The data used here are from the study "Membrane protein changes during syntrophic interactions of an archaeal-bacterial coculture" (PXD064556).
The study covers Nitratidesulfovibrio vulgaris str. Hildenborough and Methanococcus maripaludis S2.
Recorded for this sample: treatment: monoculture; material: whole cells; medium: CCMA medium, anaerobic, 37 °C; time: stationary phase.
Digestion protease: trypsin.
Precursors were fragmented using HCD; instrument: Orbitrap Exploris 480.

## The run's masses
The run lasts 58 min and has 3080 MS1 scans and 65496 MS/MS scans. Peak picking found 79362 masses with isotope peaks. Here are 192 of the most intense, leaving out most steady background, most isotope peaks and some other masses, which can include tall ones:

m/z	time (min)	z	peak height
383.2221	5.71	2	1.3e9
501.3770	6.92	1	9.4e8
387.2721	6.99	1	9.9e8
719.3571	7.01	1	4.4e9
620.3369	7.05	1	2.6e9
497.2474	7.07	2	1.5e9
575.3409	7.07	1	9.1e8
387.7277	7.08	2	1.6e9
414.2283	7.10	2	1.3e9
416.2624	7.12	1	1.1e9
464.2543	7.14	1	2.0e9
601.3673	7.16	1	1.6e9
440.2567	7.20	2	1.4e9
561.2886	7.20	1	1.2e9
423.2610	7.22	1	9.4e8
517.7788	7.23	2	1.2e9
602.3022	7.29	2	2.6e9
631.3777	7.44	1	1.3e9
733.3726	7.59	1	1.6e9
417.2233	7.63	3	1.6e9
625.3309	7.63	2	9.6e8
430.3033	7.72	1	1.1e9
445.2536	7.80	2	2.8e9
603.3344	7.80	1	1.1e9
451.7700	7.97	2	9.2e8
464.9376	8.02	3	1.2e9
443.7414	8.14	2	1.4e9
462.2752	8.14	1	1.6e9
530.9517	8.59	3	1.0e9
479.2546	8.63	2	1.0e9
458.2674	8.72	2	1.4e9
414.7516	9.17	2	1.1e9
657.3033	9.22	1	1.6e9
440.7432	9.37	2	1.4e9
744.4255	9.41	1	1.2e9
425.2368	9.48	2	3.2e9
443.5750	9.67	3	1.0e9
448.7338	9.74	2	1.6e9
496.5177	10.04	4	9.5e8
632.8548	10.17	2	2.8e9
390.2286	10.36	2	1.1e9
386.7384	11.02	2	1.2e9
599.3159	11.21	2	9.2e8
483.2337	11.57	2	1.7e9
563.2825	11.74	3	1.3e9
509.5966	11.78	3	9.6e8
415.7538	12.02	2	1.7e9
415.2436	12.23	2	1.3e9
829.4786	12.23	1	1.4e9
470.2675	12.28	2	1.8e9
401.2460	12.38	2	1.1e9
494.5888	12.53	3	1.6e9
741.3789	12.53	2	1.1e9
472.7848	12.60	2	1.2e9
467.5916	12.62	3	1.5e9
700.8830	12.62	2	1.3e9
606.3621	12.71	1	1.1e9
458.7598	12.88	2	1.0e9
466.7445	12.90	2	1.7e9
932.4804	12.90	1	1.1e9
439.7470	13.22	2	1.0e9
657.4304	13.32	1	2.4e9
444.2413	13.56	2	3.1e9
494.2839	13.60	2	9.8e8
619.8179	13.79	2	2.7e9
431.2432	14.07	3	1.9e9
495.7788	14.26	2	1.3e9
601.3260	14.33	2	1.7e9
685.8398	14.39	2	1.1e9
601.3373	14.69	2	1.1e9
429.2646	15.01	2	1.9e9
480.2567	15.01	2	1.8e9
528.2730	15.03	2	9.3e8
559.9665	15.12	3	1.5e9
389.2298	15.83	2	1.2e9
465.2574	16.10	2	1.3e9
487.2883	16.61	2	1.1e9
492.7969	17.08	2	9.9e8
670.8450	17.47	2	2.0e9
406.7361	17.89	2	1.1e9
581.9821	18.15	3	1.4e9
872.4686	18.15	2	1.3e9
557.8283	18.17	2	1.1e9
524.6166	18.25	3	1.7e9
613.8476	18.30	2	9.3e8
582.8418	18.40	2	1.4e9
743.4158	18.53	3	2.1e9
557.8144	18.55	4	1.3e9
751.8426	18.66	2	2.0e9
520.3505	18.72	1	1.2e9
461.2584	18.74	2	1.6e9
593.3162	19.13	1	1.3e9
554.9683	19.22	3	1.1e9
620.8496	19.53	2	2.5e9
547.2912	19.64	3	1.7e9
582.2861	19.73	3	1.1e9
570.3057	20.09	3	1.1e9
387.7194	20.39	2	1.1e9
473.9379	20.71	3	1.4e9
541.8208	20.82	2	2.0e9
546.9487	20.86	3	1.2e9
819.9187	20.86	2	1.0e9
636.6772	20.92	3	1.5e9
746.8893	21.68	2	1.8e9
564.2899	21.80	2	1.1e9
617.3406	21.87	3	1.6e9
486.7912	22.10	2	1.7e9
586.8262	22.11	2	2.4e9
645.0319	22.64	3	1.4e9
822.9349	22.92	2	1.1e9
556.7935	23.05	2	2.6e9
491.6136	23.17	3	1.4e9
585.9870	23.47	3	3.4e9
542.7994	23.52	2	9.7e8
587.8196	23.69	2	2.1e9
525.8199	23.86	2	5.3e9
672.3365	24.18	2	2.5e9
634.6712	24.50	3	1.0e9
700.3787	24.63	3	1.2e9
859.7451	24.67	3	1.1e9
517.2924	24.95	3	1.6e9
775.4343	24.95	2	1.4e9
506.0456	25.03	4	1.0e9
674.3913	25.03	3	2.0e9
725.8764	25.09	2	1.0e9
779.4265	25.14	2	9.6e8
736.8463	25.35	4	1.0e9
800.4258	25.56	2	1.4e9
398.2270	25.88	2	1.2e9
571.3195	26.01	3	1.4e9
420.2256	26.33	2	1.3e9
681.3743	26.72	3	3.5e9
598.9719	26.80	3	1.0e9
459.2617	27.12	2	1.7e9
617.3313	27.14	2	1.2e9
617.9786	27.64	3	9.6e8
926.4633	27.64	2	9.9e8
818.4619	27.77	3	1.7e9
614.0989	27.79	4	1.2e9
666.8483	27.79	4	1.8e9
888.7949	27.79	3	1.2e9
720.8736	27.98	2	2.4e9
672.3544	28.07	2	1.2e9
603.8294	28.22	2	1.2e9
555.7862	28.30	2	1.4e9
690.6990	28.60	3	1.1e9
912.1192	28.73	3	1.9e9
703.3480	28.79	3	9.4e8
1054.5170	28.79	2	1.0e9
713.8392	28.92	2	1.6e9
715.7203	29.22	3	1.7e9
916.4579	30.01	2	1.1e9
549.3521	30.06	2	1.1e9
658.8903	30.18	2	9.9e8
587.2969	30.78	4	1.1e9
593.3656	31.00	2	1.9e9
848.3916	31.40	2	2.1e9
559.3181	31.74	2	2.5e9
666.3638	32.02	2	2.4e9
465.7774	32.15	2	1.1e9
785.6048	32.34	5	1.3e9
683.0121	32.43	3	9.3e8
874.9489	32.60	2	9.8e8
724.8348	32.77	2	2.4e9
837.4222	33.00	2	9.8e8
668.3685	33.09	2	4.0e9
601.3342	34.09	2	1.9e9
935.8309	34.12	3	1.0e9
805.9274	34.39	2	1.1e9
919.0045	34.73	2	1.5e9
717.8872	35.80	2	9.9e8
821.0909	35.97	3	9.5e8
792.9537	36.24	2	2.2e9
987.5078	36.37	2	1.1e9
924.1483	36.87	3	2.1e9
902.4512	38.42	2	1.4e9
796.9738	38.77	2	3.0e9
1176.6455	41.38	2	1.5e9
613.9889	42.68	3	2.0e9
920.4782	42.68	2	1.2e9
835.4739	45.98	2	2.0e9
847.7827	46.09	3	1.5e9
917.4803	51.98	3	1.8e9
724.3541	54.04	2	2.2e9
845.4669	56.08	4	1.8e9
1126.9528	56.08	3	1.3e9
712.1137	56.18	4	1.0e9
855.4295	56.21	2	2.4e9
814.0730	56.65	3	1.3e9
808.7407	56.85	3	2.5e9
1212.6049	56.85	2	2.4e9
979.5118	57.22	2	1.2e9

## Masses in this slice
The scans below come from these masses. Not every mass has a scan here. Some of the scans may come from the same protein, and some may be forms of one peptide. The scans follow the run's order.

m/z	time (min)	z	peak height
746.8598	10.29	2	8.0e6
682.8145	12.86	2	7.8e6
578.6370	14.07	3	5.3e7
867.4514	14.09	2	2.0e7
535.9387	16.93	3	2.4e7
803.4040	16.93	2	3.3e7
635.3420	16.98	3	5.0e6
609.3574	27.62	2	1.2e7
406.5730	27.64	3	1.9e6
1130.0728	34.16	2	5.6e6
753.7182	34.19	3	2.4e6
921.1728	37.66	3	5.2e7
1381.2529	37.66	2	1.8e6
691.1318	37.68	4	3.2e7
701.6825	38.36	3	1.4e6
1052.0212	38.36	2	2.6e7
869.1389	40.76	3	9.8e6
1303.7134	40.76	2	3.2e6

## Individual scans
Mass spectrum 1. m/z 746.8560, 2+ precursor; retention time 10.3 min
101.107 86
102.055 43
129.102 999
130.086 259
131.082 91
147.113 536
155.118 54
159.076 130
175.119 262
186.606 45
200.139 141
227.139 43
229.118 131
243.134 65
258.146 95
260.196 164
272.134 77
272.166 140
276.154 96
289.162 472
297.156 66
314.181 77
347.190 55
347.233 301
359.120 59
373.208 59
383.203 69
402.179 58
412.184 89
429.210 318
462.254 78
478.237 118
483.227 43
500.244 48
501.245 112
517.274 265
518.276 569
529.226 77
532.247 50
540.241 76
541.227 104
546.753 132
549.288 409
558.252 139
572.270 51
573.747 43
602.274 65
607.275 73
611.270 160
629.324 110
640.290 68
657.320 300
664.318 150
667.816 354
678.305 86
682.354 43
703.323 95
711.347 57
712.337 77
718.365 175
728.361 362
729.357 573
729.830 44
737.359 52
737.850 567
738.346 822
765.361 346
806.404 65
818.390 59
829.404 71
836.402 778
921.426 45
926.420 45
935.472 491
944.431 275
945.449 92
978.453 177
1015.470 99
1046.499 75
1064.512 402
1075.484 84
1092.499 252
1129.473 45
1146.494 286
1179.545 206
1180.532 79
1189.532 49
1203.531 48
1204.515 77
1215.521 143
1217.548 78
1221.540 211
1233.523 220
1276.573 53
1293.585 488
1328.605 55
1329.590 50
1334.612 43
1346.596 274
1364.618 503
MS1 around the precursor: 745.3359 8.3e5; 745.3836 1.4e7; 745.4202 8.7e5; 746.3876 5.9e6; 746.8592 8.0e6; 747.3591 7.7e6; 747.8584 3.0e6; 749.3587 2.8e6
Fragment matches: 101.107 (a1); 102.055 (immonium E); 129.102 (y1-H2O); 130.086 (y1-NH3); 147.113 (y1); 200.139 (b2); 229.118 (int(EV)); 260.196 (y2); 297.156 (b3-NH3); 314.181 (b3); 347.233 (y3); 359.120 (int(NDE)); 412.184 (b4-NH3); 429.210 (b4); 462.254 (y4); 540.241 (b5-H2O); 541.227 (b5-NH3); 549.288 (y5); 558.252 (b5); 573.747 (b11^2); 629.324 (a6); 640.290 (b6-NH3); 657.320 (b6); 664.318 (y6); 728.361 (b7); 737.850 (precursor-H2O^2); 738.346 (precursor-NH3^2); 765.361 (y7); 818.390 (y8-H2O); 829.404 (b8); 836.402 (y8); 926.420 (b9-H2O); 935.472 (y9); 944.431 (b9); 1046.499 (y10-H2O); 1064.512 (y10); 1129.473 (b11-NH3); 1146.494 (b11); 1179.545 (y11); 1215.521 (b12-H2O); 1233.523 (b12); 1276.573 (y12-NH3); 1293.585 (y12); 1328.605 (b13-H2O); 1329.590 (b13-NH3); 1346.596 (b13); 1364.618 (y13)
Rank 1: KANDEVATDSDSLK [highly likely, 90%]
From: Ribose-5-phosphate isomerase A (rpiA, Q6LY04)

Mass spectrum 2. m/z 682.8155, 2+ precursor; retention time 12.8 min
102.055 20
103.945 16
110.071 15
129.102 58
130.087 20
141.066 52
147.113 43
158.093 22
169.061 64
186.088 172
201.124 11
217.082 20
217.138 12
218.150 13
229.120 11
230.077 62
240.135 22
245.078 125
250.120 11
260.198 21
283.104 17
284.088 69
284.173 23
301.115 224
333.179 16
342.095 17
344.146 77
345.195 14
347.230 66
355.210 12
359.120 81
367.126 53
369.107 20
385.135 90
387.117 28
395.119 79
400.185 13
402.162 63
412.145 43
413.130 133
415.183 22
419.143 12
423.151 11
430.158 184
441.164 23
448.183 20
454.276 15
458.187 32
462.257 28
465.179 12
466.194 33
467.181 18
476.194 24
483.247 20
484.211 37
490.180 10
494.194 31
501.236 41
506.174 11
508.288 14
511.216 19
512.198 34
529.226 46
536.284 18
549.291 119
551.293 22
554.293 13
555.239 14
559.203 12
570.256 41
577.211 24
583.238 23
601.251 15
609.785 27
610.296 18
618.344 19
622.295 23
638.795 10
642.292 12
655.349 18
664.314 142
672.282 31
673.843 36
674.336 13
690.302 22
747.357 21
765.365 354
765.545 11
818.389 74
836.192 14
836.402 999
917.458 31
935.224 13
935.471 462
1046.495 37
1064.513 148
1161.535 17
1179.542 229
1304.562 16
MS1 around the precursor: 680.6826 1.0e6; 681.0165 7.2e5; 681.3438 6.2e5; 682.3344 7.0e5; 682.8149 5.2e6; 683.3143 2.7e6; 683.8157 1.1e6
Compared with scan 1, this peptide measures about 128.08 Da lighter. Shared peaks include scan 1's y4, y5, y6, y7, y8, y9, y10 and y11. Moved by the same mass: scan 1's b6 to 529.226 (b5 here).
Fragment matches: 102.055 (immonium E); 129.102 (y1-H2O); 130.087 (y1-NH3); 147.113 (y1); 158.093 (a2); 169.061 (b2-NH3); 186.088 (b2); 201.124 (int(SL)); 217.082 (int(TD)); 229.120 (int(EV)); 230.077 (int(ND)); 245.078 (int(DE)); 260.198 (y2); 283.104 (b3-H2O); 284.088 (b3-NH3); 301.115 (b3); 344.146 (int(DEV)); 347.230 (y3); 359.120 (int(NDE)); 402.162 (a4); 412.145 (b4-H2O); 413.130 (b4-NH3); 415.183 (int(DEVA)); 419.143 (int(TDSD)); 430.158 (b4); 458.187 (int(NDEV)); 462.257 (y4); 511.216 (b5-H2O); 512.198 (b5-NH3); 529.226 (b5); 549.291 (y5); 583.238 (b6-NH3); 664.314 (y6); 747.357 (y7-H2O); 765.365 (y7); 818.389 (y8-H2O); 836.402 (y8); 917.458 (y9-H2O); 935.471 (y9); 1046.495 (y10-H2O); 1064.513 (y10); 1161.535 (y11-H2O); 1179.542 (y11)
Rank 1: ANDEVATDSDSLK [almost certain, 99%]
From: Ribose-5-phosphate isomerase A (rpiA, Q6LY04)

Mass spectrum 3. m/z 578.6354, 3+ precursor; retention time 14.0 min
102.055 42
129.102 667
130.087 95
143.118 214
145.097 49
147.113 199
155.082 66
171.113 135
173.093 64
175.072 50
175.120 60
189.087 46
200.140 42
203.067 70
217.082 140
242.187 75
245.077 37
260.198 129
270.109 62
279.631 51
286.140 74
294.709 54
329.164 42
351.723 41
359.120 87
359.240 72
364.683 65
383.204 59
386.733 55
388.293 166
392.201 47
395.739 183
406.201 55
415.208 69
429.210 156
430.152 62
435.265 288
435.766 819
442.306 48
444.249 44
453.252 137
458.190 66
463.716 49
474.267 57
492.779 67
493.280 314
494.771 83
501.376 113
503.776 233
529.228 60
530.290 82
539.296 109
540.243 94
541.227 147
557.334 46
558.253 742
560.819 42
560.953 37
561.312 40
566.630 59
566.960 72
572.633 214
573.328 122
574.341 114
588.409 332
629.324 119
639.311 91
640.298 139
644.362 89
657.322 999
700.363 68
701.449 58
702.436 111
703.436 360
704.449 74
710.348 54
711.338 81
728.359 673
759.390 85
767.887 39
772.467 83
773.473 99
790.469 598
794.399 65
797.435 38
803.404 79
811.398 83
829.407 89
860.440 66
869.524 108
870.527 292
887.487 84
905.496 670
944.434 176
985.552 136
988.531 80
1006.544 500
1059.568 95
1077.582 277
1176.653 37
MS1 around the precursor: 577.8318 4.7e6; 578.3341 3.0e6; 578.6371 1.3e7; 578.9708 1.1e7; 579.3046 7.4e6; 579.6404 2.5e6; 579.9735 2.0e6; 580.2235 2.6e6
Compared with scan 1, this peptide measures about 241.19 Da heavier. The peaks in common include scan 1's b4, b5, b6, b7, b8, b9, y1 and y2. Shifted by that mass: that scan's y3 to 588.409 (y5 here), y4 to 703.436 (y6 here), y5 to 790.469 (y7 here), y6 to 905.496 (y8 here), y7 to 1006.544 (y9 here).
Fragment matches: 102.055 (immonium E); 129.102 (y1-H2O); 130.087 (y1-NH3); 143.118 (int(VA-CO)); 145.097 (int(AT-CO)); 147.113 (y1); 155.082 (int(AT-H2O)); 171.113 (int(VA)); 173.093 (int(AT)); 175.072 (int(DS-CO)); 189.087 (int(TD-CO)); 200.140 (b2); 203.067 (int(DS)); 217.082 (int(TD)); 242.187 (y2-H2O); 245.077 (int(DE)); 260.198 (y2); 279.631 (b5^2); 294.709 (y5^2); 329.164 (b6^2); 359.120 (int(NDE)); 364.683 (b7^2); 386.733 (y7-H2O^2); 388.293 (y3); 395.739 (y7^2); 406.201 (b8-H2O^2); 415.208 (b8^2); 429.210 (b4); 442.306 (int(SLKL)); 444.249 (y8-H2O^2); 453.252 (y8^2); 458.190 (int(NDEV)); 463.716 (b9-H2O^2); 494.771 (y9-H2O^2); 501.376 (y4); 503.776 (y9^2); 530.290 (y10-H2O^2); 539.296 (y10^2); 540.243 (b5-H2O); 541.227 (b5-NH3); 558.253 (b5); 572.633 (precursor-H2O^3); 588.409 (y5); 629.324 (a6); 639.311 (b6-H2O); 640.298 (b6-NH3); 657.322 (b6); 700.363 (a7); 703.436 (y6); 710.348 (b7-H2O); 711.338 (b7-NH3); 728.359 (b7); 767.887 (y14^2); 790.469 (y7); 794.399 (b15^2); 803.404 (y15^2); 811.398 (b8-H2O); 829.407 (b8); 887.487 (y8-H2O); 905.496 (y8); 944.434 (b9); 988.531 (y9-H2O); 1006.544 (y9); 1059.568 (y10-H2O); 1077.582 (y10); 1176.653 (y11)
Rank 1: KANDEVATDSDSLKLK [almost certain, 99%]
From: Ribose-5-phosphate isomerase A (rpiA, Q6LY04)

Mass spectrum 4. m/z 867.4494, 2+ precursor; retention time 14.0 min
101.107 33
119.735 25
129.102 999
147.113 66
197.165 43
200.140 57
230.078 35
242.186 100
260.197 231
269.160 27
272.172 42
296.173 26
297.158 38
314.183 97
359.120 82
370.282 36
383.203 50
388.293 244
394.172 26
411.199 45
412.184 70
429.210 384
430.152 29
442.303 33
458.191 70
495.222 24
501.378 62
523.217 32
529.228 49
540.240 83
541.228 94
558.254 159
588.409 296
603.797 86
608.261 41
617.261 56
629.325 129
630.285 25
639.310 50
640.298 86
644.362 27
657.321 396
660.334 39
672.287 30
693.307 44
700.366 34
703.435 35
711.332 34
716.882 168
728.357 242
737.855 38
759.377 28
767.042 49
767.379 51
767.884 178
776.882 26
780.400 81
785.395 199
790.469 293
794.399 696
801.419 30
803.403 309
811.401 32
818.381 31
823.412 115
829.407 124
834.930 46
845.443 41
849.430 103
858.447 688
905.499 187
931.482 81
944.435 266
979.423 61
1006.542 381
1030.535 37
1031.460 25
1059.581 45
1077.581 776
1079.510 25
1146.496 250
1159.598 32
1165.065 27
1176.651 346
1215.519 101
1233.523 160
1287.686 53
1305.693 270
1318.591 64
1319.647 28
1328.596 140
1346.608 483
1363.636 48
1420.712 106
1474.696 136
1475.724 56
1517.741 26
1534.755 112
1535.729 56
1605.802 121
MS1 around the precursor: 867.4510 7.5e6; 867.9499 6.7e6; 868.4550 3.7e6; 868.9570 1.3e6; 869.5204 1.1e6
The same neutral mass as scan 3, in a different charge state and at about the same time. Recurring here: that scan's y6, y7, y8, y9, y10, y11, y14^2 and y15^2.
Fragment matches: 101.107 (a1); 129.102 (y1-H2O); 147.113 (y1); 200.140 (b2); 230.078 (int(ND)); 242.186 (y2-H2O); 260.197 (y2); 296.173 (b3-H2O); 297.158 (b3-NH3); 314.183 (b3); 359.120 (int(NDE)); 370.282 (y3-H2O); 388.293 (y3); 411.199 (b4-H2O); 412.184 (b4-NH3); 429.210 (b4); 442.303 (int(SLKL)); 458.191 (int(NDEV)); 501.378 (y4); 540.240 (b5-H2O); 541.228 (b5-NH3); 558.254 (b5); 588.409 (y5); 608.261 (b12-H2O^2); 617.261 (b12^2); 629.325 (a6); 639.310 (b6-H2O); 640.298 (b6-NH3); 657.321 (b6); 700.366 (a7); 703.435 (y6); 711.332 (b7-NH3); 728.357 (b7); 737.855 (b14^2); 759.377 (y14-NH3^2); 767.884 (y14^2); 785.395 (b15-H2O^2); 790.469 (y7); 794.399 (b15^2); 803.403 (y15^2); 811.401 (b8-H2O); 829.407 (b8); 858.447 (precursor-H2O^2); 905.499 (y8); 944.435 (b9); 1006.542 (y9); 1031.460 (b10); 1077.581 (y10); 1146.496 (b11); 1176.651 (y11); 1215.519 (b12-H2O); 1233.523 (b12); 1287.686 (y12-H2O); 1305.693 (y12); 1328.596 (b13-H2O); 1346.608 (b13); 1420.712 (y13); 1474.696 (b14); 1517.741 (y14-NH3); 1534.755 (y14); 1605.802 (y15)
Rank 1: KANDEVATDSDSLKLK [almost certain, 99%]
From: Ribose-5-phosphate isomerase A (rpiA, Q6LY04)

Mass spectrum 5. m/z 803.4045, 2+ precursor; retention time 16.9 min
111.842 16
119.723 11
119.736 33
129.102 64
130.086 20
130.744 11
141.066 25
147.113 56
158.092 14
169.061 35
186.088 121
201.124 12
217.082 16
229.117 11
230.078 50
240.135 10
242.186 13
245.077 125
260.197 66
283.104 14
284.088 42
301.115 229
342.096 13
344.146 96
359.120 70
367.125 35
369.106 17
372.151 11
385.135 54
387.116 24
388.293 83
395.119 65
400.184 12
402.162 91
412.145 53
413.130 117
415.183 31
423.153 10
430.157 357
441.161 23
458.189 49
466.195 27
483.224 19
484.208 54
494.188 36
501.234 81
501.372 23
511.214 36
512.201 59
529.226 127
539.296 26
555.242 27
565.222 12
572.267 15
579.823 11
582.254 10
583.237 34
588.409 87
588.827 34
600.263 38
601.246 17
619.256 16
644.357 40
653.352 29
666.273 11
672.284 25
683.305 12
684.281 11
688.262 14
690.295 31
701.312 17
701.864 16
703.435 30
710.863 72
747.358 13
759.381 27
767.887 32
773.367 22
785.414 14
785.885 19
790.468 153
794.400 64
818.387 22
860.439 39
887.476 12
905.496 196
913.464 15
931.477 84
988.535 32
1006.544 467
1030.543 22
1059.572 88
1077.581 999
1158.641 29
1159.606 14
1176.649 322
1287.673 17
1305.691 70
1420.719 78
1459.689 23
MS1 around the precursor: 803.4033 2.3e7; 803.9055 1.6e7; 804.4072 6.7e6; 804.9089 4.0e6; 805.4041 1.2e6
Compared with scan 4, the neutral mass is about 128.09 Da lighter. Shared peaks include scan 4's y7, y8, y9, y10, y11, y12, y13 and y14^2. Moved by the same mass: scan 4's b3 to 186.088 (b2 here), b4 to 301.115 (b3 here), b5 to 430.157 (b4 here), b6 to 529.226 (b5 here), b7 to 600.263 (b6 here).
Fragment matches: 129.102 (y1-H2O); 130.086 (y1-NH3); 147.113 (y1); 158.092 (a2); 169.061 (b2-NH3); 186.088 (b2); 201.124 (int(SL)); 217.082 (int(TD)); 229.117 (int(EV)); 230.078 (int(ND)); 242.186 (y2-H2O); 245.077 (int(DE)); 260.197 (y2); 283.104 (b3-H2O); 284.088 (b3-NH3); 301.115 (b3); 344.146 (int(DEV)); 359.120 (int(NDE)); 388.293 (y3); 402.162 (a4); 412.145 (b4-H2O); 413.130 (b4-NH3); 415.183 (int(DEVA)); 430.157 (b4); 458.189 (int(NDEV)); 501.234 (a5); 501.372 (y4); 511.214 (b5-H2O); 512.201 (b5-NH3); 529.226 (b5); 539.296 (y10^2); 572.267 (a6); 579.823 (y11-H2O^2); 582.254 (b6-H2O); 583.237 (b6-NH3); 588.409 (y5); 588.827 (y11^2); 600.263 (b6); 653.352 (y12^2); 683.305 (b7-H2O); 684.281 (b7-NH3); 701.312 (b7); 701.864 (y13-H2O^2); 703.435 (y6); 710.863 (y13^2); 767.887 (y14^2); 790.468 (y7); 794.400 (precursor-H2O^2); 905.496 (y8); 988.535 (y9-H2O); 1006.544 (y9); 1059.572 (y10-H2O); 1077.581 (y10); 1158.641 (y11-H2O); 1176.649 (y11); 1287.673 (y12-H2O); 1305.691 (y12); 1420.719 (y13); 1459.689 (b14)
Rank 1: ANDEVATDSDSLKLK [almost certain, 99%]
From: Ribose-5-phosphate isomerase A (rpiA, Q6LY04)

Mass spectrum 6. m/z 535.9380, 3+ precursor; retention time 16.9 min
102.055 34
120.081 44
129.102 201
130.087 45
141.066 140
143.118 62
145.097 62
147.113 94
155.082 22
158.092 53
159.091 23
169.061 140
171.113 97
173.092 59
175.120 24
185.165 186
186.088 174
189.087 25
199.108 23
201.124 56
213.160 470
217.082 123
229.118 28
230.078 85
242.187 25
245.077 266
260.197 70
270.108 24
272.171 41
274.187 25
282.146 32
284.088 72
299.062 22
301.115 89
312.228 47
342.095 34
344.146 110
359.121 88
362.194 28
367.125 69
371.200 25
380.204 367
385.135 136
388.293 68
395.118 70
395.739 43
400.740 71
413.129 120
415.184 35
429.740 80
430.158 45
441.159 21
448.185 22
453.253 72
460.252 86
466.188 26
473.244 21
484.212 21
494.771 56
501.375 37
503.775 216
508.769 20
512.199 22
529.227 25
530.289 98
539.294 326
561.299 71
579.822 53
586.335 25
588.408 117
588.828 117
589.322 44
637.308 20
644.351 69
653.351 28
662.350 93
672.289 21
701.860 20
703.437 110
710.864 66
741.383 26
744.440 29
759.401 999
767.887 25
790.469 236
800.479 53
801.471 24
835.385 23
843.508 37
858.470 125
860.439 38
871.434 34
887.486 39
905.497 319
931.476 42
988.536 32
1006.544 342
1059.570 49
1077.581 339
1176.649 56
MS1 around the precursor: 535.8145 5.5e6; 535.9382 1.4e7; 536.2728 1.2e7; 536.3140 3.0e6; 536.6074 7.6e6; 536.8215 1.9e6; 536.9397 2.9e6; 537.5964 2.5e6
Same neutral mass as scan 5, at another charge and at about the same time. Recurring here: that scan's y9, y10, y10^2, y11, y11^2, y12^2, y13^2 and y14^2.
Fragment matches: 102.055 (immonium E); 129.102 (y1-H2O); 130.087 (y1-NH3); 143.118 (int(VA-CO)); 145.097 (int(AT-CO)); 147.113 (y1); 155.082 (int(AT-H2O)); 158.092 (a2); 169.061 (b2-NH3); 171.113 (int(VA)); 173.092 (int(AT)); 186.088 (b2); 189.087 (int(TD-CO)); 201.124 (int(SL)); 217.082 (int(TD)); 229.118 (int(EV)); 230.078 (int(ND)); 242.187 (y2-H2O); 245.077 (int(DE)); 260.197 (y2); 284.088 (b3-NH3); 301.115 (b3); 344.146 (int(DEV)); 359.121 (int(NDE)); 388.293 (y3); 395.739 (y7^2); 413.129 (b4-NH3); 415.184 (int(DEVA)); 430.158 (b4); 453.253 (y8^2); 494.771 (y9-H2O^2); 501.375 (y4); 503.775 (y9^2); 512.199 (b5-NH3); 529.227 (b5); 530.289 (y10-H2O^2); 539.294 (y10^2); 579.822 (y11-H2O^2); 588.408 (y5); 588.828 (y11^2); 644.351 (y12-H2O^2); 653.351 (y12^2); 701.860 (y13-H2O^2); 703.437 (y6); 710.864 (y13^2); 767.887 (y14^2); 790.469 (y7); 887.486 (y8-H2O); 905.497 (y8); 988.536 (y9-H2O); 1006.544 (y9); 1059.570 (y10-H2O); 1077.581 (y10); 1176.649 (y11)
Rank 1: ANDEVATDSDSLKLK [almost certain, 99%]
From: Ribose-5-phosphate isomerase A (rpiA, Q6LY04)

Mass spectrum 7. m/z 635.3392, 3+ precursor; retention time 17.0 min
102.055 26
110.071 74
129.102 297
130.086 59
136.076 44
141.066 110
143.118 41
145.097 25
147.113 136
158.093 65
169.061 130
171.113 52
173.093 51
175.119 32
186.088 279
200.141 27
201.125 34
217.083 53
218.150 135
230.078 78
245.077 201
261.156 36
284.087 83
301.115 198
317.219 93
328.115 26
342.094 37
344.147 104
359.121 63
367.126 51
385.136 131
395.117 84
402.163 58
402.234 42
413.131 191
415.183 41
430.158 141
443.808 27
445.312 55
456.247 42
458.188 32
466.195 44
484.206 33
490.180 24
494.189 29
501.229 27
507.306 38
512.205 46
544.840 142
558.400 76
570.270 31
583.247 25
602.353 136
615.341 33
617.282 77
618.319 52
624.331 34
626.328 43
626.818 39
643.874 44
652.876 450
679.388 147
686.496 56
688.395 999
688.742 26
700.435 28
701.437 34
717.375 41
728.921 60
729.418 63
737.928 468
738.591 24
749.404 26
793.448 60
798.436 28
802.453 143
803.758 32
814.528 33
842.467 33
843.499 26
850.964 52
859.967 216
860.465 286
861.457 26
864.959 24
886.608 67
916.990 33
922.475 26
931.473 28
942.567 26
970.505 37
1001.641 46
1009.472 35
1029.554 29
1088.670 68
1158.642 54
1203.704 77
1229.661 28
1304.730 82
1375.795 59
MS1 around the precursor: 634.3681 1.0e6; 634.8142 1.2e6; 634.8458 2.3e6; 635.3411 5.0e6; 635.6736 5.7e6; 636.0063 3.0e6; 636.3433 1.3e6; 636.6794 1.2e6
Against scan 5, this peptide measures about 298.20 Da heavier. Shared peaks include that scan's b2, b3, b4 and y1. Moved by the same mass: that scan's y2 to 558.400 (y5 here), y3 to 686.496 (y6 here), y5 to 886.608 (y8 here), y6 to 1001.641 (y9 here), y7 to 1088.670 (y10 here).
Fragment matches: 102.055 (immonium E); 129.102 (y1-H2O); 130.086 (y1-NH3); 143.118 (int(VA-CO)); 145.097 (int(AT-CO)); 147.113 (y1); 158.093 (a2); 169.061 (b2-NH3); 171.113 (int(VA)); 173.093 (int(AT)); 186.088 (b2); 200.141 (y2-H2O); 201.125 (y2-NH3); 217.083 (int(TD)); 218.150 (y2); 230.078 (int(ND)); 245.077 (int(DE)); 284.087 (b3-NH3); 301.115 (b3); 317.219 (y3); 344.147 (int(DEV)); 359.121 (int(NDE)); 402.163 (a4); 413.131 (b4-NH3); 415.183 (int(DEVA)); 430.158 (b4); 443.808 (y8^2); 445.312 (y4); 458.188 (int(NDEV)); 512.205 (b5-NH3); 544.840 (y10^2); 558.400 (y5); 602.353 (y11^2); 643.874 (y12-H2O^2); 652.876 (y12^2); 679.388 (y13-H2O^2); 686.496 (y6); 688.395 (y13^2); 728.921 (y14-H2O^2); 729.418 (y14-NH3^2); 737.928 (y14^2); 793.448 (y15-H2O^2); 802.453 (y15^2); 850.964 (y16-H2O^2); 859.967 (y16^2); 860.465 (y16^2 M+1); 886.608 (y8); 916.990 (y17^2); 1001.641 (y9); 1088.670 (y10); 1203.704 (y11); 1304.730 (y12); 1375.795 (y13)
Rank 1: ANDEVATDSDSLKLKVAK [almost certain, 99%]
From: Ribose-5-phosphate isomerase A (rpiA, Q6LY04)

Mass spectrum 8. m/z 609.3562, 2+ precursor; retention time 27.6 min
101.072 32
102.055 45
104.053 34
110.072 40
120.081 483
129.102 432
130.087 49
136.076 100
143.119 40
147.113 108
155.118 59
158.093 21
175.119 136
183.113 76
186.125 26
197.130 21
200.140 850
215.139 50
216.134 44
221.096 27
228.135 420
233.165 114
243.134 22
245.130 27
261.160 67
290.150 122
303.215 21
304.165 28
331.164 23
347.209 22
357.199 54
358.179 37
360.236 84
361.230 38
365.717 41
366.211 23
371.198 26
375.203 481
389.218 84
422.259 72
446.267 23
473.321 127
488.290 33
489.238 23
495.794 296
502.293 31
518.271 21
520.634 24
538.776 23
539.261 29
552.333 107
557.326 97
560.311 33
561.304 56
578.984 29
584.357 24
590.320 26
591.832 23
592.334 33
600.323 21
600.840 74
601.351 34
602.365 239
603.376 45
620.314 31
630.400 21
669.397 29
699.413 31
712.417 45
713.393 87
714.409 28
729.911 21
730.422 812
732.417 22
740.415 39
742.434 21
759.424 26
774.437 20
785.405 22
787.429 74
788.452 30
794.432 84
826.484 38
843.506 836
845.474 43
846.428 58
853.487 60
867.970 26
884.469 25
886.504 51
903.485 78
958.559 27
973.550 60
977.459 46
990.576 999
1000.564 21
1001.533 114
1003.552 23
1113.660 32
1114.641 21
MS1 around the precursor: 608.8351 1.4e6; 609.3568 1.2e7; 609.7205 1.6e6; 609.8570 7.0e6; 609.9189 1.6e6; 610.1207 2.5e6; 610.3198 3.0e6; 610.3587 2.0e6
Fragment matches: 101.072 (immonium Q); 102.055 (immonium E); 120.081 (immonium F); 158.093 (y1-NH3); 175.119 (y1); 186.125 (int(GK)); 200.140 (a2); 215.139 (int(EL-CO)); 228.135 (b2); 233.165 (int(LF-CO)); 243.134 (int(EL)); 261.160 (int(LF)); 303.215 (y2); 347.209 (a3); 358.179 (b3-NH3); 360.236 (y3); 365.717 (y6^2); 375.203 (b3); 389.218 (int(FIQ)); 422.259 (y7^2); 473.321 (y4); 488.290 (b4); 495.794 (y8^2); 552.333 (y9^2); 584.357 (y5-H2O); 600.840 (precursor-NH3^2); 602.365 (y5); 712.417 (y6-H2O); 713.393 (y6-NH3); 730.422 (y6); 826.484 (y7-NH3); 843.506 (y7); 973.550 (y8-NH3); 990.576 (y8)
Rank 1: NLFIQELGKR [almost certain, 99%]
From: Ribose-5-phosphate isomerase A (rpiA, Q6LY04)

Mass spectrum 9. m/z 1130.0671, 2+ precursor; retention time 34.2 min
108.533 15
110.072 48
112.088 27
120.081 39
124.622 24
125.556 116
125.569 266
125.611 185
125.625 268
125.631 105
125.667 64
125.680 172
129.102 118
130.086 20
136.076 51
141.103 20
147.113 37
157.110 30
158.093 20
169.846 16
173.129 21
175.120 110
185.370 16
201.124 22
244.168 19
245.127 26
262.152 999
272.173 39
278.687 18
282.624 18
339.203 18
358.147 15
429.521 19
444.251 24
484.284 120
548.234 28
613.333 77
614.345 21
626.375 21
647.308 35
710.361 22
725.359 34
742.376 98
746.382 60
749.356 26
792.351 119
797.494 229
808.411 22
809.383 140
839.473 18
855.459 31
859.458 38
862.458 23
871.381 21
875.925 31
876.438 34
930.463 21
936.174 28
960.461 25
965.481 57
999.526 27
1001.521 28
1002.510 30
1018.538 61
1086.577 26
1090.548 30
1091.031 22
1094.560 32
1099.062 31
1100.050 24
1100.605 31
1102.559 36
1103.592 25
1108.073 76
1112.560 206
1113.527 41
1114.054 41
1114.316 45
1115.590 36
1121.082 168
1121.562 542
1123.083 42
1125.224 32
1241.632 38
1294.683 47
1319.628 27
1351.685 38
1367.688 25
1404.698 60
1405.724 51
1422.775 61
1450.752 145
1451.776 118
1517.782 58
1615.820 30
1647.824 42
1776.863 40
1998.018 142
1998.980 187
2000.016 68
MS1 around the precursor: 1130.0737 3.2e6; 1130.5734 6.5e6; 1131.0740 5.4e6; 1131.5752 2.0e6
Fragment matches: 112.088 (immonium R-NH3); 120.081 (immonium F); 136.076 (immonium Y); 157.110 (y1-H2O); 158.093 (y1-NH3); 175.120 (y1); 245.127 (y2-NH3); 262.152 (y2); 484.284 (b4); 548.234 (int(PTSFD)); 613.333 (b5); 725.359 (b6-NH3); 742.376 (b6); 792.351 (y7-NH3); 809.383 (y7); 855.459 (b7); 859.458 (b15-H2O^2); 965.481 (y9); 1018.538 (b8); 1121.082 (precursor-H2O^2); 1121.562 (precursor-NH3^2); 1241.632 (y11); 1294.683 (b10); 1351.685 (b11); 1404.698 (y12); 1422.775 (a12); 1450.752 (b12); 1517.782 (y13); 1998.018 (b17)
Rank 1: RVVEEELYIYGVPTSFDSR [almost certain, 99%]
From: Ribose-5-phosphate isomerase A (rpiA, Q6LY04)

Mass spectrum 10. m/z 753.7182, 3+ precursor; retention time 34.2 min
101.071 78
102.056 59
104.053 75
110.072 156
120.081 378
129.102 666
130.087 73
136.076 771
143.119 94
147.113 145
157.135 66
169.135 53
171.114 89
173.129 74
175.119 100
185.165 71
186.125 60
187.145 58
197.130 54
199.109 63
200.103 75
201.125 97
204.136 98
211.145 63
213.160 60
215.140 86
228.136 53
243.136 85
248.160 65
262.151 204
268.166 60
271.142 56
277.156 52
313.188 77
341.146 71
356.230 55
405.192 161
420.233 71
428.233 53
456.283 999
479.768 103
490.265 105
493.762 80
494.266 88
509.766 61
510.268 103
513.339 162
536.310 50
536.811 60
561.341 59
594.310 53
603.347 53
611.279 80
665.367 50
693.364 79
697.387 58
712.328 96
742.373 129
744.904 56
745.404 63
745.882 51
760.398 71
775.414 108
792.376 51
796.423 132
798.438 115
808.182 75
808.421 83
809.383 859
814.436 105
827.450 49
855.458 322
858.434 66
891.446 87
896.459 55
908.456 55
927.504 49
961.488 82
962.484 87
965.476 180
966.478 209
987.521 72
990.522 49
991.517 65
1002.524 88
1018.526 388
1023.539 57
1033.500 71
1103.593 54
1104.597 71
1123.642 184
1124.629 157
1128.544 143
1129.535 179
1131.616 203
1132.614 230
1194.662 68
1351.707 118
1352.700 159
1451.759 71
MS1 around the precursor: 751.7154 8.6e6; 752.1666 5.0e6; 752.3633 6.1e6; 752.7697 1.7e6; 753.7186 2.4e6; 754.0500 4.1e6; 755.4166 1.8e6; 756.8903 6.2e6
The same neutral mass as scan 9, at another charge and at about the same time. Shared peaks include scan 9's b6, b7, b8, b11, y1, y2, y7 and y9.
Fragment matches: 102.056 (immonium E); 120.081 (b2-NH3^2); 136.076 (immonium Y); 175.119 (y1); 262.151 (y2); 405.192 (y7^2); 428.233 (b7^2); 509.766 (b8^2); 611.279 (y5); 712.328 (y6); 742.373 (b6); 809.383 (y7); 855.458 (b7); 908.456 (y8); 965.476 (y9); 966.478 (y9 M+1); 990.522 (a8); 1018.526 (b8); 1128.544 (y10); 1131.616 (b9); 1132.614 (b9 M+1); 1351.707 (b11); 1352.700 (b11 M+1)
Rank 1: RVVEEELYIYGVPTSFDSR [almost certain, 99%]
From: Ribose-5-phosphate isomerase A (rpiA, Q6LY04)

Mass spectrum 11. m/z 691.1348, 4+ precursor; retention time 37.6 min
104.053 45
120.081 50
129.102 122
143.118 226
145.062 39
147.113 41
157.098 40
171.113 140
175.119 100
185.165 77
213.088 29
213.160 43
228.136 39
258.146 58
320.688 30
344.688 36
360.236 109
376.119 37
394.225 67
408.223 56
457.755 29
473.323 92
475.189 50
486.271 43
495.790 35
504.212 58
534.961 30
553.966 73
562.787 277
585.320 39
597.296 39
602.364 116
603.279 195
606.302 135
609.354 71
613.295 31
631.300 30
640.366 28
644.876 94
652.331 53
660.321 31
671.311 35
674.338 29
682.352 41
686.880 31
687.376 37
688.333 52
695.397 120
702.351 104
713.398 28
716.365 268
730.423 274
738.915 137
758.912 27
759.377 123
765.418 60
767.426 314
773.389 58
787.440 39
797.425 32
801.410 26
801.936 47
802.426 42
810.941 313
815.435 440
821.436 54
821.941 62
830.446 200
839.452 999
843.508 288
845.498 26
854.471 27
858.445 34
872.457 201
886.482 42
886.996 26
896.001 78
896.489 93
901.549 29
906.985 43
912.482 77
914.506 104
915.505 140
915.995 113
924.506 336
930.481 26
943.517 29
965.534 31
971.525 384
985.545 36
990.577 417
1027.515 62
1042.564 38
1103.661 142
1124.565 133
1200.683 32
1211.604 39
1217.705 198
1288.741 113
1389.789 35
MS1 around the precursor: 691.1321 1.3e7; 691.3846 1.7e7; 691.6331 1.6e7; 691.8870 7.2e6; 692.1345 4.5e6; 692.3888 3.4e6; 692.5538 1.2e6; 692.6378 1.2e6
Relative to scan 8, the neutral mass is about 1543.81 Da heavier. The peaks in common include scan 8's y1, y3, y4, y5, y6, y7, y8 and y8^2.
Fragment matches: 104.053 (immonium M); 120.081 (immonium F); 129.102 (int(VG-CO)); 145.062 (int(GS)); 157.098 (int(VG)); 175.119 (y1); 185.165 (a2); 213.160 (b2); 228.136 (int(NL)); 360.236 (y3); 376.119 (int(DEM)); 408.223 (b7^2); 457.755 (b8^2); 473.323 (y4); 475.189 (int(DEMV)); 486.271 (b9^2); 495.790 (y8^2); 504.212 (int(KDEM)); 602.364 (y5); 609.354 (y10^2); 644.876 (y11^2); 686.880 (precursor-NH3^4); 695.397 (y12^2); 713.398 (y6-NH3); 716.365 (b6); 730.423 (y6); 738.915 (y13^2); 758.912 (y14-NH3^2); 767.426 (y14^2); 787.440 (a7); 797.425 (b7-H2O); 801.936 (y15-H2O^2); 802.426 (y15-NH3^2); 810.941 (y15^2); 815.435 (b7); 830.446 (y16-H2O^2); 839.452 (y16^2); 843.508 (y7); 886.996 (y17-H2O^2); 896.001 (y17^2); 896.489 (b8-H2O); 914.506 (b8); 915.505 (y18-H2O^2); 915.995 (y18-NH3^2); 924.506 (y18^2); 965.534 (y19-NH3^2); 971.525 (b9); 990.577 (y8); 1103.661 (y9); 1200.683 (y10-NH3); 1217.705 (y10); 1288.741 (y11); 1389.789 (y12)
Rank 1: LVKDEMVVGLGSGSTANLFIQELGKR [almost certain, 99%]
From: Ribose-5-phosphate isomerase A (rpiA, Q6LY04)
Likely interfering peptide: GLSPDFINDYLK (2+), giving 147.113 (y1); 171.113 (b2); 258.146 (b3); 652.331 (y5); 765.418 (y6); 912.482 (y7); 1027.515 (y8); 1124.565 (y9); 1211.604 (y10)

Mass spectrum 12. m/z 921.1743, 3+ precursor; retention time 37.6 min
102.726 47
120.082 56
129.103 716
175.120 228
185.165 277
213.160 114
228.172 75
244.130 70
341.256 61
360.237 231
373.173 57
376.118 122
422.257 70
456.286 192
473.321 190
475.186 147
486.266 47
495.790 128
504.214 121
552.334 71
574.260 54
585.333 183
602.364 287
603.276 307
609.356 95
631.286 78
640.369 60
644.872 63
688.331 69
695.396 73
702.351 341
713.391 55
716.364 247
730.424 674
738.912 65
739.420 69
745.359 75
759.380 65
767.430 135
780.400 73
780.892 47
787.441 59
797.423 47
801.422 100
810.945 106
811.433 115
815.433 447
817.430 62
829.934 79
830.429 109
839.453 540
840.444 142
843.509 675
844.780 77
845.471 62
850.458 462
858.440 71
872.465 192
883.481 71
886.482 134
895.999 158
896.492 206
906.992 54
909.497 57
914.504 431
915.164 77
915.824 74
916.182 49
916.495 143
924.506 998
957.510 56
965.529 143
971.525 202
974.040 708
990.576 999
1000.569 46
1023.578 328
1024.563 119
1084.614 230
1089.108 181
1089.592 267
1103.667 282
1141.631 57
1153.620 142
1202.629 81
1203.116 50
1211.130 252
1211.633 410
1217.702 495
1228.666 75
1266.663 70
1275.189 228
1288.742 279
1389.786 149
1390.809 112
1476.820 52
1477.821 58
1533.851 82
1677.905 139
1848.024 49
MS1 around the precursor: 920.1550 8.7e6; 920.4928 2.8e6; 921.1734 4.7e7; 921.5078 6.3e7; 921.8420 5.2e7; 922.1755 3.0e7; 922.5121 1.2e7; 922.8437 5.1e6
The same neutral mass as scan 11, at another charge and at about the same time. Recurring here: that scan's y12, y12^2, y13^2, y14^2, y15^2, y16^2, y17^2 and y18^2.
Fragment matches: 120.082 (immonium F); 175.120 (y1); 185.165 (a2); 213.160 (b2); 228.172 (int(VK)); 244.130 (int(KD)); 341.256 (b3); 360.237 (y3); 373.173 (int(KDE)); 376.118 (int(DEM)); 422.257 (y7^2); 456.286 (b4); 473.321 (y4); 475.186 (int(DEMV)); 486.266 (b9^2); 495.790 (y8^2); 504.214 (int(KDEM)); 552.334 (y9^2); 585.333 (b5); 602.364 (y5); 609.356 (y10^2); 644.872 (y11^2); 695.396 (y12^2); 713.391 (y6-NH3); 716.364 (b6); 730.424 (y6); 738.912 (y13^2); 739.420 (y13^2 M+1); 767.430 (y14^2); 787.441 (a7); 797.423 (b7-H2O); 810.945 (y15^2); 815.433 (b7); 829.934 (b17^2); 830.429 (b17^2 M+1); 839.453 (y16^2); 843.509 (y7); 850.458 (y24^3); 883.481 (y25^3); 886.482 (b18^2); 895.999 (y17^2); 896.492 (b8-H2O); 914.504 (b8); 915.164 (precursor-H2O^3); 924.506 (y18^2); 965.529 (y19-NH3^2); 971.525 (b9); 974.040 (y19^2); 990.576 (y8); 1023.578 (y20^2); 1084.614 (b10); 1089.108 (y21^2); 1103.667 (y9); 1141.631 (b11); 1153.620 (y22^2); 1202.629 (y23-NH3^2); 1211.130 (y23^2); 1211.633 (b12-NH3); 1217.702 (y10); 1228.666 (b12); 1266.663 (y24-NH3^2); 1275.189 (y24^2); 1288.742 (y11); 1389.786 (y12); 1476.820 (y13); 1477.821 (y13 M+1); 1533.851 (y14); 1677.905 (y16); 1848.024 (y18)
Rank 1: LVKDEMVVGLGSGSTANLFIQELGKR [almost certain, 99%]
From: Ribose-5-phosphate isomerase A (rpiA, Q6LY04)

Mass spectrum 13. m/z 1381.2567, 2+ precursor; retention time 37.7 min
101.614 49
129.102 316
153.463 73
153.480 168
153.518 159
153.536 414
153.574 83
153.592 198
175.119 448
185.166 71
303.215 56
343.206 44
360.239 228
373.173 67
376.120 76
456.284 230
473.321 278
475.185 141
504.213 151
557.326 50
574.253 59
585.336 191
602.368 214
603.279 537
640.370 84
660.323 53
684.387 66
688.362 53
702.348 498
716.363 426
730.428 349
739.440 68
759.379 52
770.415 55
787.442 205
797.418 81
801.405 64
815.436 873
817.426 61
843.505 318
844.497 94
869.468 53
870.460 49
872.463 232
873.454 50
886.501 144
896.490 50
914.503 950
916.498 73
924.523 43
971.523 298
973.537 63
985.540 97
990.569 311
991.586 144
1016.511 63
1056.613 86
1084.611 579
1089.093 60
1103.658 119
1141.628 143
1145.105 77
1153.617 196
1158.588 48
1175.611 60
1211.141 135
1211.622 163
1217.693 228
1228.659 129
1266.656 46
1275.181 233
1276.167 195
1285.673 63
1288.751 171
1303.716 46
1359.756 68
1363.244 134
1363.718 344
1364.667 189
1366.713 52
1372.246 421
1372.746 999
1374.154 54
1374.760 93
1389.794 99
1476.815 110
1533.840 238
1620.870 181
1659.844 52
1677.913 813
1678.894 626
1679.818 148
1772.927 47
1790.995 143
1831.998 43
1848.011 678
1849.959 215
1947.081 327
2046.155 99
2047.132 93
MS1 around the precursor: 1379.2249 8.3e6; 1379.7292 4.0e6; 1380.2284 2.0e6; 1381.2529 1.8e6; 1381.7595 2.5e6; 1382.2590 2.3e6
The same neutral mass as scan 12, in a different charge state and at about the same time. The peaks in common include that scan's y13, y14, y16, y18, y21^2, y22^2, y23^2 and y24^2.
Fragment matches: 175.119 (y1); 185.166 (a2); 303.215 (y2); 343.206 (y3-NH3); 360.239 (y3); 373.173 (int(KDE)); 376.120 (int(DEM)); 456.284 (b4); 473.321 (y4); 475.185 (int(DEMV)); 504.213 (int(KDEM)); 585.336 (b5); 602.368 (y5); 716.363 (b6); 730.428 (y6); 787.442 (a7); 797.418 (b7-H2O); 815.436 (b7); 843.505 (y7); 896.490 (b8-H2O); 914.503 (b8); 971.523 (b9); 973.537 (y8-NH3); 990.569 (y8); 1056.613 (a10); 1084.611 (b10); 1089.093 (y21^2); 1103.658 (y9); 1141.628 (b11); 1145.105 (b22^2); 1153.617 (y22^2); 1211.141 (y23^2); 1211.622 (b12-NH3); 1217.693 (y10); 1228.659 (b12); 1266.656 (y24-NH3^2); 1275.181 (y24^2); 1285.673 (b13); 1288.751 (y11); 1372.246 (precursor-H2O^2); 1372.746 (precursor-NH3^2); 1389.794 (y12); 1476.815 (y13); 1533.840 (y14); 1620.870 (y15); 1677.913 (y16); 1790.995 (y17); 1848.011 (y18); 1947.081 (y19); 2046.155 (y20)
Rank 1: LVKDEMVVGLGSGSTANLFIQELGKR [almost certain, 99%]
From: Ribose-5-phosphate isomerase A (rpiA, Q6LY04)

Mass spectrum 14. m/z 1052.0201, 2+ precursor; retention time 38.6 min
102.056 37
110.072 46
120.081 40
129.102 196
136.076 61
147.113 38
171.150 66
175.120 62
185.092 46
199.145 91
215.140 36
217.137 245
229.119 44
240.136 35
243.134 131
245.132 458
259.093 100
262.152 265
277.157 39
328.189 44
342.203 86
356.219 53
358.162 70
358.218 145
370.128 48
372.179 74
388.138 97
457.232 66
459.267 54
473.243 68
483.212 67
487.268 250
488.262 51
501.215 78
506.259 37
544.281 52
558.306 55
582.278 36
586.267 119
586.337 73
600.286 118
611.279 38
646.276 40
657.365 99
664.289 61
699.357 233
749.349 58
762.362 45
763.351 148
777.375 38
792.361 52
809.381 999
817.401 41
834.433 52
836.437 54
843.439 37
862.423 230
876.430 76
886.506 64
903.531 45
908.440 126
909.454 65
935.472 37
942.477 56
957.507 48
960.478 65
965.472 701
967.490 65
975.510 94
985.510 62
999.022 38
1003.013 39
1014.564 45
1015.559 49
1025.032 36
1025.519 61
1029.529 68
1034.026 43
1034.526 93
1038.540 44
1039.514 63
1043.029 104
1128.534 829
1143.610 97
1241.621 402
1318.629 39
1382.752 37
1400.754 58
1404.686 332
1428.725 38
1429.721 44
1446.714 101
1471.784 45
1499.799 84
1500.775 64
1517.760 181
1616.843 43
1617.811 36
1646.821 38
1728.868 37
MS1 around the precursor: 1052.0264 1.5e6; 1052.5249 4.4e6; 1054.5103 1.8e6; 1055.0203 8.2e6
Compared with scan 9, the neutral mass is about 156.09 Da lighter. Recurring here: that scan's y1, y2, y7, y9, y11, y12 and y13. Shifted by that mass: that scan's b4 to 328.189 (b3 here), b5 to 457.232 (b4 here), b6 to 586.267 (b5 here), b7 to 699.357 (b6 here).
Fragment matches: 102.056 (immonium E); 120.081 (immonium F); 136.076 (immonium Y); 171.150 (a2); 175.120 (y1); 199.145 (b2); 215.140 (int(EL-CO)); 229.119 (int(VE)); 243.134 (int(EL)); 259.093 (int(EE)); 262.152 (y2); 277.157 (int(LY)); 328.189 (b3); 358.162 (int(VEE)); 370.128 (int(EEE-H2O)); 372.179 (int(EEL)); 388.138 (int(EEE)); 457.232 (b4); 586.267 (b5); 611.279 (y5); 699.357 (b6); 792.361 (y7-NH3); 809.381 (y7); 834.433 (a7); 862.423 (b7); 957.507 (b8-H2O); 965.472 (y9); 975.510 (b8); 1128.534 (y10); 1241.621 (y11); 1404.686 (y12); 1517.760 (y13); 1646.821 (y14)
Rank 1: VVEEELYIYGVPTSFDSR [almost certain, 99%]
From: Ribose-5-phosphate isomerase A (rpiA, Q6LY04)

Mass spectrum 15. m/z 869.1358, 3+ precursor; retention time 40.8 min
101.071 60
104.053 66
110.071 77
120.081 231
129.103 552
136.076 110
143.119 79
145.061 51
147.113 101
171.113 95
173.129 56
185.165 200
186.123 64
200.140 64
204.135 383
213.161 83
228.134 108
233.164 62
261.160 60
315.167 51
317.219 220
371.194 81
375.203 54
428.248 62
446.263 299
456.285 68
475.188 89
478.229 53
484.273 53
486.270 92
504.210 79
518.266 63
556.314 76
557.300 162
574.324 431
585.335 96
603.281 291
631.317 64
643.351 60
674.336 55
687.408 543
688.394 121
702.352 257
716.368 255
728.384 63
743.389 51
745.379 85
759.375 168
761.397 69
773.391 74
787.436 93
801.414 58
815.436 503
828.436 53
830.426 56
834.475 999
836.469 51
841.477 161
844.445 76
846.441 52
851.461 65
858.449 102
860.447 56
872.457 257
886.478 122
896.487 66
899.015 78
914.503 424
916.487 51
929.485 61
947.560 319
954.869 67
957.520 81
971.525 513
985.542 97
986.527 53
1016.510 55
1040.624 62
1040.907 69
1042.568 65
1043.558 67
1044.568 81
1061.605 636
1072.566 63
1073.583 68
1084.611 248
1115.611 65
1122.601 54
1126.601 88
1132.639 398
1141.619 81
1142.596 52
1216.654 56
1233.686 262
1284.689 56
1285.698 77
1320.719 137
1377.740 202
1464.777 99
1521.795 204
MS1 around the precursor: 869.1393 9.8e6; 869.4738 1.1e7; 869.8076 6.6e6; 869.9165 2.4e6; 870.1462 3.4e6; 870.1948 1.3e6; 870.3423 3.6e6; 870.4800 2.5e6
Compared with scan 13, this peptide measures about 156.11 Da lighter. Recurring here: that scan's b4, b6, b7, b8, b9, b10 and b13. Shifted by that mass: that scan's y5 to 446.263 (y4 here), y6 to 574.324 (y5 here), y7 to 687.408 (y6 here), y8 to 834.475 (y7 here), y9 to 947.560 (y8 here).
Fragment matches: 101.071 (immonium Q); 104.053 (immonium M); 120.081 (immonium F); 129.103 (y1-H2O); 143.119 (int(GL-CO)); 145.061 (int(GS)); 147.113 (y1); 171.113 (int(GL)); 185.165 (a2); 186.123 (y2-H2O); 200.140 (int(NL-CO)); 204.135 (y2); 213.161 (b2); 228.134 (int(NL)); 233.164 (int(LF-CO)); 261.160 (int(LF)); 315.167 (int(GLGS)); 317.219 (y3); 371.194 (int(IQE)); 375.203 (int(NLF)); 428.248 (y4-H2O); 446.263 (y4); 456.285 (b4); 475.188 (int(DEMV)); 486.270 (b9^2); 504.210 (int(KDEM)); 518.266 (int(FIQE)); 556.314 (y5-H2O); 557.300 (y5-NH3); 574.324 (y5); 643.351 (b13^2); 687.408 (y6); 716.368 (b6); 728.384 (b15-H2O^2); 761.397 (y15^2); 787.436 (a7); 815.436 (b7); 834.475 (y7); 886.478 (b18^2); 896.487 (b8-H2O); 914.503 (b8); 947.560 (y8); 971.525 (b9); 1044.568 (y9-NH3); 1061.605 (y9); 1084.611 (b10); 1115.611 (y10-NH3); 1132.639 (y10); 1216.654 (y11-NH3); 1233.686 (y11); 1285.698 (b13); 1320.719 (y12); 1377.740 (y13); 1464.777 (y14); 1521.795 (y15)
Rank 1: LVKDEMVVGLGSGSTANLFIQELGK [almost certain, 99%]
From: Ribose-5-phosphate isomerase A (rpiA, Q6LY04)

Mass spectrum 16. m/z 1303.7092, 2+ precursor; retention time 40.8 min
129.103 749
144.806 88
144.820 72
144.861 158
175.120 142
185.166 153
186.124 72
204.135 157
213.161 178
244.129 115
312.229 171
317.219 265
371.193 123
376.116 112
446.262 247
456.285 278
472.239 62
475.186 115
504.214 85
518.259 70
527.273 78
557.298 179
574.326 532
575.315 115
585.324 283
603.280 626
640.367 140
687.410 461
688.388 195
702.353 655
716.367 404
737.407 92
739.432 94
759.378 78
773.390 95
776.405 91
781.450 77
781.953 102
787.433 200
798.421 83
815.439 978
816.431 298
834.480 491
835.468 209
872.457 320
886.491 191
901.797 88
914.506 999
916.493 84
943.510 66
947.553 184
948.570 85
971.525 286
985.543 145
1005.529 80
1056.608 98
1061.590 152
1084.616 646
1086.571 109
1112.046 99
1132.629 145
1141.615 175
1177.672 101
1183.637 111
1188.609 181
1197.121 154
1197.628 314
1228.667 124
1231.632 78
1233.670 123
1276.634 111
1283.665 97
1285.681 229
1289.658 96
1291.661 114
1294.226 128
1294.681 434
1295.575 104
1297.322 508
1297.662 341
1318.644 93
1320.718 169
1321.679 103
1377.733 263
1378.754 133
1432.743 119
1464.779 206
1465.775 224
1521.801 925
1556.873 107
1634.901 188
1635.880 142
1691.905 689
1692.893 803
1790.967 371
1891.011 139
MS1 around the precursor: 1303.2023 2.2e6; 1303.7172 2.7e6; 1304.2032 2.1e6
Fragment matches: 129.103 (y1-H2O); 185.166 (a2); 186.124 (y2-H2O); 204.135 (y2); 213.161 (b2); 244.129 (int(KD)); 317.219 (y3); 371.193 (int(IQE)); 376.116 (int(DEM)); 446.262 (y4); 456.285 (b4); 472.239 (int(VKDE)); 475.186 (int(DEMV)); 504.214 (int(KDEM)); 518.259 (int(FIQE)); 557.298 (y5-NH3); 574.326 (y5); 585.324 (b5); 687.410 (y6); 716.367 (b6); 798.421 (b7-NH3); 815.439 (b7); 834.480 (y7); 914.506 (b8); 947.553 (y8); 971.525 (b9); 1056.608 (a10); 1061.590 (y9); 1084.616 (b10); 1132.629 (y10); 1141.615 (b11); 1188.609 (y23-NH3^2); 1197.121 (y23^2); 1197.628 (y23^2 M+1); 1228.667 (b12); 1233.670 (y11); 1285.681 (b13); 1294.681 (precursor-NH3^2); 1320.718 (y12); 1377.733 (y13); 1464.779 (y14); 1465.775 (y14 M+1); 1521.801 (y15); 1634.901 (y16); 1691.905 (y17); 1790.967 (y18)
Rank 1: LVKDEMVVGLGSGSTANLFIQELGK isolated at M+1 [almost certain, 99%]
From: Ribose-5-phosphate isomerase A (rpiA, Q6LY04)

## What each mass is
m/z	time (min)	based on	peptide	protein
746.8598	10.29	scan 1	KANDEVATDSDSLK	rpiA
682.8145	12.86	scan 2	ANDEVATDSDSLK	rpiA
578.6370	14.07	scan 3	KANDEVATDSDSLKLK	rpiA
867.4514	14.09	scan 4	KANDEVATDSDSLKLK	rpiA
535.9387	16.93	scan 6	ANDEVATDSDSLKLK	rpiA
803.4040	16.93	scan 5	ANDEVATDSDSLKLK	rpiA
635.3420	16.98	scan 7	ANDEVATDSDSLKLKVAK	rpiA
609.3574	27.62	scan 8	NLFIQELGKR	rpiA
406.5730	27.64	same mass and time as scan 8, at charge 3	NLFIQELGKR	rpiA
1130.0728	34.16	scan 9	RVVEEELYIYGVPTSFDSR	rpiA
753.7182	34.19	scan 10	RVVEEELYIYGVPTSFDSR	rpiA
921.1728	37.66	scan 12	LVKDEMVVGLGSGSTANLFIQELGKR	rpiA
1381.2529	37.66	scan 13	LVKDEMVVGLGSGSTANLFIQELGKR	rpiA
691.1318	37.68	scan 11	LVKDEMVVGLGSGSTANLFIQELGKR	rpiA
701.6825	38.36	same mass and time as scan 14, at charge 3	VVEEELYIYGVPTSFDSR	rpiA
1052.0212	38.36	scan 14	VVEEELYIYGVPTSFDSR	rpiA
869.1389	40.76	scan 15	LVKDEMVVGLGSGSTANLFIQELGK	rpiA
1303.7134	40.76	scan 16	LVKDEMVVGLGSGSTANLFIQELGK isolated at M+1	rpiA

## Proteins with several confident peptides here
- Scans 1, 2, 3, 4, 5, 6, 7, 8, 9, 10, 11, 12, 13, 14, 15 and 16: 10 peptides of Ribose-5-phosphate isomerase A (rpiA, Q6LY04). These scans cover residues 6-24 and 29-72 of its 239 residues.